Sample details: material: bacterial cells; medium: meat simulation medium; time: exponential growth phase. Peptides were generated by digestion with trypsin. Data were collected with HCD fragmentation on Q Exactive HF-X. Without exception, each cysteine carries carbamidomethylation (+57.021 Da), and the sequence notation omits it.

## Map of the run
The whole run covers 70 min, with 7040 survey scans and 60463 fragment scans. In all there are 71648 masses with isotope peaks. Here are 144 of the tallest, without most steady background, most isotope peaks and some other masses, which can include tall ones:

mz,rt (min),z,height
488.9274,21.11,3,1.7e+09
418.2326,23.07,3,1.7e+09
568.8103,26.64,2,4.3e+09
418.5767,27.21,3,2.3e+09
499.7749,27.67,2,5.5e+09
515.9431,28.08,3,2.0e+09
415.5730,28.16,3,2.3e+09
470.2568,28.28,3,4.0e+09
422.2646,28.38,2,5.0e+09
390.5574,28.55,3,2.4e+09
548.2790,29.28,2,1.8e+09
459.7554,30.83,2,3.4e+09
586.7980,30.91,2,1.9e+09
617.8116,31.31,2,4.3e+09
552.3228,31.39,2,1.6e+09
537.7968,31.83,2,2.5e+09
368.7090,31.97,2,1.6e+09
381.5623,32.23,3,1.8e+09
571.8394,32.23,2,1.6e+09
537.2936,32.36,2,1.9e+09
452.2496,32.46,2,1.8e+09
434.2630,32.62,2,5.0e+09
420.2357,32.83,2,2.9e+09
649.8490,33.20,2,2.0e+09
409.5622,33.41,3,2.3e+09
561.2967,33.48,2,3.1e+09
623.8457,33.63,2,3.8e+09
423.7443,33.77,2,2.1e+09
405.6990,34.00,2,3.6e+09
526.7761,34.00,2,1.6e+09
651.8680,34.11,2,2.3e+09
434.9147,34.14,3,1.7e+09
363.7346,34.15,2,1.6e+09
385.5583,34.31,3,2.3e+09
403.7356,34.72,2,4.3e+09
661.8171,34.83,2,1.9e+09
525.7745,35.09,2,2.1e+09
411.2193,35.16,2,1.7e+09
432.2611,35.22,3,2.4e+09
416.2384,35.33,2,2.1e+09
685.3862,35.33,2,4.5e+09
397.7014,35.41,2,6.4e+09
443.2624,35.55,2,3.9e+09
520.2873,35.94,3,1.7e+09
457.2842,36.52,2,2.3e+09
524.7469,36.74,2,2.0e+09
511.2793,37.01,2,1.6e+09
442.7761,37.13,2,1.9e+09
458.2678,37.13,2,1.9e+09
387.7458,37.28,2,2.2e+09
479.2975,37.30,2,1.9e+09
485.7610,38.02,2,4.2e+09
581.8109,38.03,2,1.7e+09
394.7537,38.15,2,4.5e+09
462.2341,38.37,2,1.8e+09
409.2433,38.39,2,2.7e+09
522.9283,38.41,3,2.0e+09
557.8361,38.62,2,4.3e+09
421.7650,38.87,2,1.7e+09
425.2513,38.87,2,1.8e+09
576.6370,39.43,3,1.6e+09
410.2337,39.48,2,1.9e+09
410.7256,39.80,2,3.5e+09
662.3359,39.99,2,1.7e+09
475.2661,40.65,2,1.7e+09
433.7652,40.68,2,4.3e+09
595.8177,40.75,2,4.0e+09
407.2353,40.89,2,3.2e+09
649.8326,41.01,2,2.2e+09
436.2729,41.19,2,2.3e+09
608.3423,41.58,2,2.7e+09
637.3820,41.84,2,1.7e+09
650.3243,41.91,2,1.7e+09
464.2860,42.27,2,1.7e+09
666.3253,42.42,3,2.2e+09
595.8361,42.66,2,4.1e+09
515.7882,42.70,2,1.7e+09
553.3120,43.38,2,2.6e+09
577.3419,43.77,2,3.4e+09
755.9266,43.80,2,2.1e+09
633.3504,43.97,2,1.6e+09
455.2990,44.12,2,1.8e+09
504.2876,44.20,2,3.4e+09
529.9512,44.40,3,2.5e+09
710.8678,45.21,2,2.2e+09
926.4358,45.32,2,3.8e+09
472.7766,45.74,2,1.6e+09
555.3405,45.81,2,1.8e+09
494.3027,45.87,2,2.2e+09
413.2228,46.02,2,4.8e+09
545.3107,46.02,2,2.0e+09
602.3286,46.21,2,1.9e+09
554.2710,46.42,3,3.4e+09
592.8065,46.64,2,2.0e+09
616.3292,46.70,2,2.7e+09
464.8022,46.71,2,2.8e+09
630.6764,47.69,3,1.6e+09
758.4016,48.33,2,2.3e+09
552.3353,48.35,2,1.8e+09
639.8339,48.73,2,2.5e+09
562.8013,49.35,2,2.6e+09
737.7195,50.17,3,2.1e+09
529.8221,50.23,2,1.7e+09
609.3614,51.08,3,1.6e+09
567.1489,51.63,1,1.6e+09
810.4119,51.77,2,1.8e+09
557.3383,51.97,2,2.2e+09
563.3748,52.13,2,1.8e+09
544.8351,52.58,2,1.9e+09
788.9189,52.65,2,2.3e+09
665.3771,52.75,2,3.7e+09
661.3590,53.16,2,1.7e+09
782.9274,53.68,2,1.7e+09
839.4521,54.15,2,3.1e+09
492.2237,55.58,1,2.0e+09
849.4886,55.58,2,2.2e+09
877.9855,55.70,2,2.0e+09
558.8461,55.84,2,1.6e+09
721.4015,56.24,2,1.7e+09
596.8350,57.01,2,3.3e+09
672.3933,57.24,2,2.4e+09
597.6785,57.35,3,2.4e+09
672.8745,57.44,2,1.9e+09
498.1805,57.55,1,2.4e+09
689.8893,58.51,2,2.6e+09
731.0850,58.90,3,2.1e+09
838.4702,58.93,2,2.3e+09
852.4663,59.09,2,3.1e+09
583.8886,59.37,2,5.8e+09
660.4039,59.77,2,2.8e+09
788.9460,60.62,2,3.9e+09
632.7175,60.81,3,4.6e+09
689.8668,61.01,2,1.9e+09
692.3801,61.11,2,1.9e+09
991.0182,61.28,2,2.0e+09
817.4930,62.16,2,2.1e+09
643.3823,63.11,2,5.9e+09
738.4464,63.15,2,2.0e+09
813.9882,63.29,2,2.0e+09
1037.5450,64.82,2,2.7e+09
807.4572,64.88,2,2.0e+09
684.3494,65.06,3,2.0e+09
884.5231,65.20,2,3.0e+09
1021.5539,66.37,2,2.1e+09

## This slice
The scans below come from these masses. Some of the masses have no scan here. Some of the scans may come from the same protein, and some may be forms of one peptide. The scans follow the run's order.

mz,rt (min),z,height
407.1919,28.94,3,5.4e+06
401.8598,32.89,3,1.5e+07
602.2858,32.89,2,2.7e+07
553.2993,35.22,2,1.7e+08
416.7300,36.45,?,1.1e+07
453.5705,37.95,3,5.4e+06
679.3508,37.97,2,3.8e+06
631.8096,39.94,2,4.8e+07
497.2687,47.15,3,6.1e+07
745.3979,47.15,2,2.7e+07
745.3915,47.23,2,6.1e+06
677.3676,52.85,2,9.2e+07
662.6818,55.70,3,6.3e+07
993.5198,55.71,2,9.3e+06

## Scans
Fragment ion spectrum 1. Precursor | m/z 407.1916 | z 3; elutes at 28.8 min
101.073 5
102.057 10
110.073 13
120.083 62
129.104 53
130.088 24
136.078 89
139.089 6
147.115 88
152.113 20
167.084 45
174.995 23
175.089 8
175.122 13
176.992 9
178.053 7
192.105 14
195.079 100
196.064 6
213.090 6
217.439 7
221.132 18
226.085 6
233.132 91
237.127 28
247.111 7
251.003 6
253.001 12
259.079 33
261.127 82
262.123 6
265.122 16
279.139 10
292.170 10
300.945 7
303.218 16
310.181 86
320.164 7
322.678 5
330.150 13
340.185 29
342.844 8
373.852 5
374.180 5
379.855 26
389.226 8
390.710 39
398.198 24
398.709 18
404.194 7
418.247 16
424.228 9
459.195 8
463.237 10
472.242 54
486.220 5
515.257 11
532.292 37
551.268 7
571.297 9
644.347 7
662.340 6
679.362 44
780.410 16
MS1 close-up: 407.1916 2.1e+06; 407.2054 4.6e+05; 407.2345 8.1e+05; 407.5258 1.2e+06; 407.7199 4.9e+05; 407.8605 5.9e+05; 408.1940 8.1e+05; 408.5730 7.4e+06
Fragment assignments: y1 +K at 147.115 | y2 +R at 303.218 | y2^2 at 152.113 | y3 +D at 418.247 | y4 +N at 532.292 | y5 +F at 679.362 | y5^2 at 340.185 | y6 +T at 780.410 | y6^2 at 390.710 | y7^2 +Y at 472.242 | y1-18 at 129.104 | y1-17 at 130.088 | y5-17 at 662.340 | y7-18^2 at 463.237 | b2-64 at 213.090 | b2-18 at 259.079 | a1 at 102.057 | YT-28 internal at 237.127 | YT-18 internal at 247.111 | FN internal at 262.123 | YT internal at 265.122 | imm(F) at 120.083 | imm(Y) at 136.078
Proposed peptide: EM[Oxidation]YTFNDRK
Estimated probability: 0.99
Could also be: none close

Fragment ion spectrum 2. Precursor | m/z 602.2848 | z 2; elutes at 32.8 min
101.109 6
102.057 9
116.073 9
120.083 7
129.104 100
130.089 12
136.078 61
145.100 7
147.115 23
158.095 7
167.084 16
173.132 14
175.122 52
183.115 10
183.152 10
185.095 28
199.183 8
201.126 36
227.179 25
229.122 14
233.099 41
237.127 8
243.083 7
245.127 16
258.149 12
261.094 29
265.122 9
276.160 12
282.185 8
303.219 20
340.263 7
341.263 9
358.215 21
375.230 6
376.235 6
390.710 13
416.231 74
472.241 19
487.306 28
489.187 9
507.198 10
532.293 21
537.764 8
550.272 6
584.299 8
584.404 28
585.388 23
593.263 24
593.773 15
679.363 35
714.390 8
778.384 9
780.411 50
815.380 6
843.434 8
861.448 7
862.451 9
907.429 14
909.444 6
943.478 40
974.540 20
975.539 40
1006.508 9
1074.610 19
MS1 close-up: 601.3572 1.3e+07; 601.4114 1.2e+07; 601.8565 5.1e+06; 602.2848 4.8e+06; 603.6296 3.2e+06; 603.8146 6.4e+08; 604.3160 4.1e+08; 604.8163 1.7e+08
Compared with scan 1, the neutral mass is about 16.00 Da lighter. The peaks in common include scan 1's y1, y2, y4, y5, y6, y6^2 and y7^2.
Fragment assignments: y1 +K at 147.115 | y2 +R at 303.219 | y4 +ND at 532.293 | y5 +F at 679.363 | y6 +T at 780.411 | y6^2 at 390.710 | y7 +Y at 943.478 | y7^2 at 472.241 | y8^2 +M at 537.764 | b2 +EM at 261.094 | y1-18 at 129.104 | y1-17 at 130.089 | b2-18 at 243.083 | b4-18 at 507.198 | a1 at 102.057 | a2 at 233.099 | parent-17^2 at 593.773 | imm(K) at 101.109 | imm(F) at 120.083 | imm(Y) at 136.078
Proposed peptide: EMYTFNDRK
Estimated probability: 0.99
Could also be: none close

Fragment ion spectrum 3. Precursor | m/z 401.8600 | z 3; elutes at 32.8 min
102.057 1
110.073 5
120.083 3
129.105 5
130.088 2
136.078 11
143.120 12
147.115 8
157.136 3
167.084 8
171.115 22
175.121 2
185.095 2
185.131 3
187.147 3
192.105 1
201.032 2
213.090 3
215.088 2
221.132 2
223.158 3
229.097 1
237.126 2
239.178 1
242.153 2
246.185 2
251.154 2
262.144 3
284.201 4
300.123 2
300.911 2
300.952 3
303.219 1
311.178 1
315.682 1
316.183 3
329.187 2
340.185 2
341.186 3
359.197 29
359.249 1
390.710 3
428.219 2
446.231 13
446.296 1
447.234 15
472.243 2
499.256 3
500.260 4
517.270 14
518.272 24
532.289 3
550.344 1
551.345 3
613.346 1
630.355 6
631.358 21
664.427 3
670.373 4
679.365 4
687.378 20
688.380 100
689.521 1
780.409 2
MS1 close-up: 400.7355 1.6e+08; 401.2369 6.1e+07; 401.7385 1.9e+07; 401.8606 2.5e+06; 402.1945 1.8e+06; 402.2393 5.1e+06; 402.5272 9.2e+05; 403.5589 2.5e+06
The same neutral mass as scan 2, at another charge and at about the same time. Recurring here: scan 2's y1, y2, y4, y5, y6, y6^2 and y7^2.
Fragment assignments: y1 +K at 147.115 | y2 +R at 303.219 | y4 +ND at 532.289 | y5 +F at 679.365 | y5^2 at 340.185 | y6 +T at 780.409 | y6^2 at 390.710 | y7^2 +Y at 472.243 | y1-18 at 129.105 | y1-17 at 130.088 | a1 at 102.057 | imm(F) at 120.083 | imm(Y) at 136.078
Proposed peptide: EMYTFNDRK
Estimated probability: 0.90
Could also be: none close
Further peaks fit a co-eluting peptide: IGLASPDK [z=2] - b2 at 171.115 | y2 at 262.144 | b3 at 284.201 | y3 at 359.197 | y4 at 446.231 | y5 at 517.270 | y6 at 630.355 | y7 at 687.378

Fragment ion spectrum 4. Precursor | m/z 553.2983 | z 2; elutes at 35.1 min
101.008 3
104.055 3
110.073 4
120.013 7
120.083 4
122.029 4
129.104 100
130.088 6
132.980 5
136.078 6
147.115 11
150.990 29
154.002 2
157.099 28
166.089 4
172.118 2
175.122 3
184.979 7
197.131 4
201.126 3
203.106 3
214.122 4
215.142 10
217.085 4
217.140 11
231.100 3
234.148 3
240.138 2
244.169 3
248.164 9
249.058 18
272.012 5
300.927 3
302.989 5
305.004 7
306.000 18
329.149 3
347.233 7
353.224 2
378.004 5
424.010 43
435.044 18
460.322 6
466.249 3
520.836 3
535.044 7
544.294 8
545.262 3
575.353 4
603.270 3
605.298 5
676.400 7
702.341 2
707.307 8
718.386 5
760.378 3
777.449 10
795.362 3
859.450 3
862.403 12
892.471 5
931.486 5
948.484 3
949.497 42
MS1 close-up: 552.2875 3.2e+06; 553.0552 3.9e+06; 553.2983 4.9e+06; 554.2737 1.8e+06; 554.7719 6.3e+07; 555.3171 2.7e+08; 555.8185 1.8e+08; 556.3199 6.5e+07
Fragment assignments: y1 +K at 147.115 | y2 +T at 248.164 | y3 +V at 347.233 | y4 +I at 460.322 | y5 +D at 575.353 | y6 +T at 676.400 | y7 +T at 777.449 | y8 +D at 892.471 | y9 +G at 949.497 | b2 +GV at 157.099 | b3 +G at 214.122 | b4 +D at 329.149 | y1-17 at 130.088 | y9-18 at 931.486 | y9-18^2 at 466.249 | a2 at 129.104 | parent-18^2 at 544.294 | VT internal at 201.126 | TT internal at 203.106 | DT internal at 217.085
Proposed peptide: GVGDTTDIVTK
Estimated probability: 0.99
Could also be: none close

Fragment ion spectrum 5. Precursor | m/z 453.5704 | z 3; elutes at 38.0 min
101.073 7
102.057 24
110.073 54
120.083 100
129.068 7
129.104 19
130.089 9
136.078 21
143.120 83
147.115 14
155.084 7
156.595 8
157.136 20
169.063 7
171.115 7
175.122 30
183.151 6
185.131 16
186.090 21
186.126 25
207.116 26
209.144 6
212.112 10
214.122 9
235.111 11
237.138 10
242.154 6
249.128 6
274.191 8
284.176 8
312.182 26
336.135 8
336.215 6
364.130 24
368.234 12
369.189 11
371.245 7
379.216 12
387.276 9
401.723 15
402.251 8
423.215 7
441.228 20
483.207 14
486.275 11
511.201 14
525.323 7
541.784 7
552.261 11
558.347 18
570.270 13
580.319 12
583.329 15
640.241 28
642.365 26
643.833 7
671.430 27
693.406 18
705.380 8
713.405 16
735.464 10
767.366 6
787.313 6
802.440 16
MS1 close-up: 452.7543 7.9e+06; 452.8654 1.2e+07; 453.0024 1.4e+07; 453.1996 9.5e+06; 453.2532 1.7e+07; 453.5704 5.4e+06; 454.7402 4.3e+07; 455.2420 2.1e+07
Fragment assignments: y1 +K at 147.115 | y9^2 at 541.784 | y11^2 +GF at 643.833 | b2 +AG at 129.068 | y1-17 at 130.089 | a2 at 101.073 | imm(F) at 120.083 | imm(Y) at 136.078
Proposed peptide: AGFTAERDYLSK selected as M+1
Estimated probability: 0.40
Could also be: other - 0.60

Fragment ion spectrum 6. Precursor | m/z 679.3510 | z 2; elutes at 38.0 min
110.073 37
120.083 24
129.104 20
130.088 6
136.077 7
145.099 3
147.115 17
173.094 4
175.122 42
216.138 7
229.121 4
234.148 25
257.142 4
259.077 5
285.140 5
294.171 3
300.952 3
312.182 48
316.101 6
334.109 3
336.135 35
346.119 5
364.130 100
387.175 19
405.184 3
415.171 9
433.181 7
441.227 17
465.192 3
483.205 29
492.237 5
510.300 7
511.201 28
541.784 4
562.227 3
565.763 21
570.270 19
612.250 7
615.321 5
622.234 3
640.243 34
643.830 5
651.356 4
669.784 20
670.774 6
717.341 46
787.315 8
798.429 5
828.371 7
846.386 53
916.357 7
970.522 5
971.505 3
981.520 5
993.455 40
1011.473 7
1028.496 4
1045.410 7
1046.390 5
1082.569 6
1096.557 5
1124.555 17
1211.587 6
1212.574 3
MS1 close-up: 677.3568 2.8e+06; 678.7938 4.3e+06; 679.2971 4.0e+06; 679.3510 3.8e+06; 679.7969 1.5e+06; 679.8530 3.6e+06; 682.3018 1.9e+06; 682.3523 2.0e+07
Fragment assignments: y1 +K at 147.115 | y2 +S at 234.148 | y4 +YL at 510.300 | y8 at 981.520 | y9 +T at 1082.569 | y9^2 at 541.784 | y10^2 +F at 615.321 | y11^2 +G at 643.830 | b9 at 1011.473 | b10 +L at 1124.555 | b11 +S at 1211.587 | y1-18 at 129.104 | y1-17 at 130.088 | y2-18 at 216.138 | b9-18 at 993.455 | a10 at 1096.557 | imm(F) at 120.083 | imm(Y) at 136.077
Proposed peptide: AGFTAERDYLSK
Estimated probability: 0.99
Could also be: none close

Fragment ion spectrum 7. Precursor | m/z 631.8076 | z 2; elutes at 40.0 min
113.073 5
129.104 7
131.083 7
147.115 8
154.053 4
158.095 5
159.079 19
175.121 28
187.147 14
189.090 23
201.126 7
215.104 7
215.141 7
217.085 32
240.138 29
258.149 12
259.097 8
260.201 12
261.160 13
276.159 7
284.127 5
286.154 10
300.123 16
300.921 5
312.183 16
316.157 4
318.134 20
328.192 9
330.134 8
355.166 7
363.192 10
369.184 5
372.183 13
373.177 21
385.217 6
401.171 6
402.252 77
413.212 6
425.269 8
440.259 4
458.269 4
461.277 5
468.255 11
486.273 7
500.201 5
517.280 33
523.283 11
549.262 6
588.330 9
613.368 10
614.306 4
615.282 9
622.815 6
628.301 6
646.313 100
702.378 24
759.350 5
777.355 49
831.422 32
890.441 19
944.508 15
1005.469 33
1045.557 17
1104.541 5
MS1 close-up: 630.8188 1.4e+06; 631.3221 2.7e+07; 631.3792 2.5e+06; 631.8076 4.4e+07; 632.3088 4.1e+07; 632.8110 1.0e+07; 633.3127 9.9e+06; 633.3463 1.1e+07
Fragment assignments: y1 +K at 147.115 | y2 +E at 276.159 | y3 +S at 363.192 | y5 +GE at 549.262 | y6 +P at 646.313 | y7 +M at 777.355 | y8 +I at 890.441 | y9 +D at 1005.469 | y10 +V at 1104.541 | b2 +GT at 159.079 | b3 +V at 258.149 | b4 +D at 373.177 | y1-18 at 129.104 | y6-18 at 628.301 | y7-18 at 759.350 | b3-18 at 240.138 | b4-18 at 355.166 | b5-18 at 468.255 | a2 at 131.083 | PGE internal at 284.127 | TVD internal at 316.157 | VDI internal at 328.192
Proposed peptide: GTVDIMPGESEK
Estimated probability: 0.99
Could also be: none close

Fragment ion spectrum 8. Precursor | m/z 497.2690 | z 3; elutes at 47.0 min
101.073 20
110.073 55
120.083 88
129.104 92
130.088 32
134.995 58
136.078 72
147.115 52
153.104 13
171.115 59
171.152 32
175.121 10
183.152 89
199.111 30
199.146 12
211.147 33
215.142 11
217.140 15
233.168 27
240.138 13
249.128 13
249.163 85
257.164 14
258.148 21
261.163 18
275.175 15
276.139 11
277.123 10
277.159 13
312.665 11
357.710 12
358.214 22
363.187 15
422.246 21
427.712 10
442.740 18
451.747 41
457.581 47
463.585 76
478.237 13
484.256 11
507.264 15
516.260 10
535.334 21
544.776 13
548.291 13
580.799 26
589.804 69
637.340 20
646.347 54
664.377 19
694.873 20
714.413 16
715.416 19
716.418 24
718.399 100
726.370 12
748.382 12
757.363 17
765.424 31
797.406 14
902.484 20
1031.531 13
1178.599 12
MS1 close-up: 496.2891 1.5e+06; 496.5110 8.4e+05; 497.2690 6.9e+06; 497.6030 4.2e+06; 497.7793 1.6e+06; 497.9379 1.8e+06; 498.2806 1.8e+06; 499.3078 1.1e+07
Fragment assignments: y1 +K at 147.115 | y2 +Q at 275.175 | y3 +F at 422.246 | y4 +L at 535.334 | y5 +E at 664.377 | y6 +T at 765.424 | y7 +H at 902.484 | y7^2 at 451.747 | y8 +E at 1031.531 | y9 +F at 1178.599 | y9^2 at 589.804 | y10^2 +I at 646.347 | y11^2 +P at 694.873 | y11^3 at 463.585 | b2 +TP at 199.111 | b6^2 at 363.187 | b8^2 +TE at 478.237 | y1-18 at 129.104 | y1-17 at 130.088 | y2-18 at 257.164 | y2-17 at 258.148 | y7-18^2 at 442.740 | y8-18^2 at 507.264 | y9-18^2 at 580.799 | y10-18^2 at 637.340 | a2 at 171.115 | PI-28 internal at 183.152 | PI internal at 211.147 | IF-28 internal at 233.168 | FE-28 internal at 249.128 | IF internal at 261.163 | FQ internal at 276.139 | FE internal at 277.123 | imm(Q) at 101.073 | imm(H) at 110.073 | imm(F) at 120.083
Proposed peptide: TPIFEHTELFQK
Estimated probability: 0.99
Could also be: none close

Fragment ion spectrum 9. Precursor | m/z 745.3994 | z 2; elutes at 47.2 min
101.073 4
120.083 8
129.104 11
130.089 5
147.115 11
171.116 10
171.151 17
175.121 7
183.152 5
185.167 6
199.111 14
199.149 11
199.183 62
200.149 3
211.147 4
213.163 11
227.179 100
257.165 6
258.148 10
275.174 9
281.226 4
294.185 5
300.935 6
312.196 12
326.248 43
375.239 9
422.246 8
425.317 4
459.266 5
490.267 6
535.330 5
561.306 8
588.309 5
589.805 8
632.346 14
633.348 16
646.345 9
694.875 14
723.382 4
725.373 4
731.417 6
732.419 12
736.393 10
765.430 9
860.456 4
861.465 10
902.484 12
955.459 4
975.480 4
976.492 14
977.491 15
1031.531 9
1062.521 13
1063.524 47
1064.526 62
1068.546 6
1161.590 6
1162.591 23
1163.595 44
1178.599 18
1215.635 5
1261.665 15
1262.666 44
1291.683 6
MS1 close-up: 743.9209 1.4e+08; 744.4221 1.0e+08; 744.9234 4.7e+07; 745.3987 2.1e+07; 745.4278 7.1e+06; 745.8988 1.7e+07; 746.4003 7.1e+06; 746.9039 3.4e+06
The same neutral mass as scan 8, at another charge and at about the same time. Shared peaks include scan 8's y4, y6, y7, y8, y9, y9^2, y10^2 and y11^2.
Fragment assignments: y1 +K at 147.115 | y2 +Q at 275.174 | y3 +F at 422.246 | y4 +L at 535.330 | y6 +TE at 765.430 | y7 +H at 902.484 | y8 +E at 1031.531 | y9 +F at 1178.599 | y9^2 at 589.805 | y10 +I at 1291.683 | y10^2 at 646.345 | y11^2 +P at 694.875 | b2 +TP at 199.111 | b3 +I at 312.196 | b4 +F at 459.266 | b5 +E at 588.309 | b6 +H at 725.373 | b8 +TE at 955.459 | b9 +L at 1068.546 | y1-18 at 129.104 | y1-17 at 130.089 | y2-18 at 257.165 | y2-17 at 258.148 | b3-18 at 294.185 | a2 at 171.116 | parent-18^2 at 736.393 | imm(Q) at 101.073 | imm(F) at 120.083
Proposed peptide: TPIFEHTELFQK
Estimated probability: 0.99
Could also be: none close
Further peaks fit a co-eluting peptide: IIVVSDEVAADTVR [z=2] - y1 at 175.121 | b2 at 227.179 | b3 at 326.248 | y3 at 375.239 | b4 at 425.317 | y4 at 490.267 | y5 at 561.306 | y6 at 632.346 | y7 at 731.417 | y8 at 860.456 | y9 at 975.480 | y10 at 1062.521 | y11 at 1161.590

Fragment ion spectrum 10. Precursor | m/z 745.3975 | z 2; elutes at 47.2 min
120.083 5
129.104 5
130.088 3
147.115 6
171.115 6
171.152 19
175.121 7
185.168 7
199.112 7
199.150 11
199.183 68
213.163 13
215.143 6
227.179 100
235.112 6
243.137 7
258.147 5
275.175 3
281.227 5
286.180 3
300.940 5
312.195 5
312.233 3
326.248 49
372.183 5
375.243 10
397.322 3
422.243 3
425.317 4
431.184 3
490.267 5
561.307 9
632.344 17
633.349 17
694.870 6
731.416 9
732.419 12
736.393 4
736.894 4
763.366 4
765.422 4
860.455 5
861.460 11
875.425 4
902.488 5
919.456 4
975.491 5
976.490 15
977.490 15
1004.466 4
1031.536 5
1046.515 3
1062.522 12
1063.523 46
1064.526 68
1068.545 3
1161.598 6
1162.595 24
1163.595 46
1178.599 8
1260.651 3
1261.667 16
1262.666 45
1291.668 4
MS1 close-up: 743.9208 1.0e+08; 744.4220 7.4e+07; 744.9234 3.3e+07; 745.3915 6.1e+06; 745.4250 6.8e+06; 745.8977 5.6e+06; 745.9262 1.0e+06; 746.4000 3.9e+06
Same precursor as scan 9 and at about the same time. Recurring here: scan 9's y2, y3, y6, y7, y8, y9, y10 and y11^2.
Fragment assignments: y1 +K at 147.115 | y2 +Q at 275.175 | y3 +F at 422.243 | y6 +TEL at 765.422 | y7 +H at 902.488 | y8 +E at 1031.536 | y9 +F at 1178.599 | y10 +I at 1291.668 | y11^2 +P at 694.870 | b2 +TP at 199.112 | b3 +I at 312.195 | b9 at 1068.545 | y1-18 at 129.104 | y1-17 at 130.088 | y2-17 at 258.147 | a2 at 171.115 | parent-18^2 at 736.393 | parent-17^2 at 736.894 | imm(F) at 120.083
Proposed peptide: TPIFEHTELFQK
Estimated probability: 0.90
Could also be: none close
Further peaks fit a co-eluting peptide: IIVVSDEVAADTVR [z=2] - y1 at 175.121 | b2 at 227.179 | b3 at 326.248 | b4 at 425.317 | y4 at 490.267 | y5 at 561.307 | y6 at 632.344 | y7 at 731.416 | y8 at 860.455 | y9 at 975.491 | y10 at 1062.522 | y12 at 1260.651

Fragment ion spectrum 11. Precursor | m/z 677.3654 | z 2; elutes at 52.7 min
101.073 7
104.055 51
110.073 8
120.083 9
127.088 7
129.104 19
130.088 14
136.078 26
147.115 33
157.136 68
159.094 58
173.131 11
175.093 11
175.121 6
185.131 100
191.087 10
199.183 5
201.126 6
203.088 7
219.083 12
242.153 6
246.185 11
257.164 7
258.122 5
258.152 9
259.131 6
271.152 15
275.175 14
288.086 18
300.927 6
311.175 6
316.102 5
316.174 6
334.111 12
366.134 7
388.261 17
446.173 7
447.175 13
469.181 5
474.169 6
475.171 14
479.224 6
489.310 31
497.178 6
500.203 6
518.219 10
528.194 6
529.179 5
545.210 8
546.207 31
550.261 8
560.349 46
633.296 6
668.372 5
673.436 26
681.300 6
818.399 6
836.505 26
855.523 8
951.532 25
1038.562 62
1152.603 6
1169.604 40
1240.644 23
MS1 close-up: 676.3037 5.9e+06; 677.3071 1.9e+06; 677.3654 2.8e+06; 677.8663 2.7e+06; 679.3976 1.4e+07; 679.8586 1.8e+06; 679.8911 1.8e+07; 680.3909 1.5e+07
Fragment assignments: y1 +K at 147.115 | y2 +Q at 275.175 | y3 +L at 388.261 | y4 +T at 489.310 | y5 +A at 560.349 | y6 +I at 673.436 | y7 +Y at 836.505 | y8 +D at 951.532 | y9 +S at 1038.562 | y10 +M at 1169.604 | y11 +A at 1240.644 | b2 +IA at 185.131 | b3 +M at 316.174 | b6 +SDY at 681.300 | y1-18 at 129.104 | y1-17 at 130.088 | y2-18 at 257.164 | a2 at 157.136 | AM-28 internal at 175.093 | MS-28 internal at 191.087 | AM internal at 203.088 | MS internal at 219.083 | LQ internal at 242.153 | MSD-18 internal at 316.102 | MSD internal at 334.111 | SDY internal at 366.134 | SDYI internal at 479.224 | MSDY internal at 497.178 | imm(Q) at 101.073 | imm(M) at 104.055 | imm(Y) at 136.078
Proposed peptide: IAMSDYIATLQK
Estimated probability: 0.99
Could also be: none close

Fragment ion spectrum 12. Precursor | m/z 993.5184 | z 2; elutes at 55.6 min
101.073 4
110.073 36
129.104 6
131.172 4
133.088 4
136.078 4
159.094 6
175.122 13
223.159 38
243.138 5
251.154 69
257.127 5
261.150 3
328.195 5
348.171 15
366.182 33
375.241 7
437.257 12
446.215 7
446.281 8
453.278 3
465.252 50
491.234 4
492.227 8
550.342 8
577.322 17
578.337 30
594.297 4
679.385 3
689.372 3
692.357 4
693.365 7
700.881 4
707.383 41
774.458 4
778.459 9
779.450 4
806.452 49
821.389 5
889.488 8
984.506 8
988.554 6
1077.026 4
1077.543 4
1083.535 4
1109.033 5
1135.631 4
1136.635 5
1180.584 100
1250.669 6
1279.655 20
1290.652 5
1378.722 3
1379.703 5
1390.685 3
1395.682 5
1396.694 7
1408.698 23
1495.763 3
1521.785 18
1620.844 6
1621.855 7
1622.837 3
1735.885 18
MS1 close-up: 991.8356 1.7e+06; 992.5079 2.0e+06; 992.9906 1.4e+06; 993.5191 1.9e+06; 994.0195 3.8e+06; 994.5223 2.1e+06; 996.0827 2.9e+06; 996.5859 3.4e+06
Fragment assignments: y1 +R at 175.122 | y5 at 577.322 | y7 +ED at 821.389 | y9 +YV at 1083.535 | y10 +P at 1180.584 | y11 +V at 1279.655 | y12 +E at 1408.698 | y13 +I at 1521.785 | y14 +V at 1620.844 | y15 +D at 1735.885 | b2 +HL at 251.154 | b3 +D at 366.182 | b4 +V at 465.252 | b5 +I at 578.337 | b6 +E at 707.383 | b7 +V at 806.452 | y12-18 at 1390.685 | b3-18 at 348.171 | b6-18 at 689.372 | a2 at 223.159 | a4 at 437.257 | a5 at 550.342 | a6 at 679.385 | a7 at 778.459 | parent-18^2 at 984.506 | IE internal at 243.138 | imm(H) at 110.073 | imm(Y) at 136.078 | y14 13C at 1621.855
Proposed peptide: HLDVIEVPYVEDATMVR
Estimated probability: 0.98
Could also be: none close
Further peaks fit a co-eluting peptide: GDWTM[Oxidation]ENFVDSQIASIR [z=2] - y3 at 375.241 | y4 at 446.281 | y7 at 774.458 | y8 at 889.488 | y9 at 988.554 | y10 at 1135.631 | y12 at 1378.722

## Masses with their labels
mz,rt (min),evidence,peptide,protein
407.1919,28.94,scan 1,EM[Oxidation]YTFNDRK,hisS
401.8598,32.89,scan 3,EMYTFNDRK,hisS
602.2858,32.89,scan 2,EMYTFNDRK,hisS
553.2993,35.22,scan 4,GVGDTTDIVTK,hisS
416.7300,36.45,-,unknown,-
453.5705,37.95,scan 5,AGFTAERDYLSK selected as M+1 (only a guess),"hisS, if the peptide is right"
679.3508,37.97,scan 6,AGFTAERDYLSK,hisS
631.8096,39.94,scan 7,GTVDIMPGESEK,hisS
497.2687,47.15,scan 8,TPIFEHTELFQK,hisS
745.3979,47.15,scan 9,TPIFEHTELFQK,hisS
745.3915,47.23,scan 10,TPIFEHTELFQK,hisS
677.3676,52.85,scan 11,IAMSDYIATLQK,hisS
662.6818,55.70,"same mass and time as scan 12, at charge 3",HLDVIEVPYVEDATMVR,hisS
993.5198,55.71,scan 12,HLDVIEVPYVEDATMVR,hisS

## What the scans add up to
- Scans 1, 2, 3, 4, 6, 7, 8, 9, 10, 11 and 12: 7 peptides of Histidine--tRNA ligase (hisS, A0A1D2L7L8). These scans cover residues 8-19, 41-72, 242-258, 355-366 and 409-420 of its 428 residues. Scan 5 may belong here too.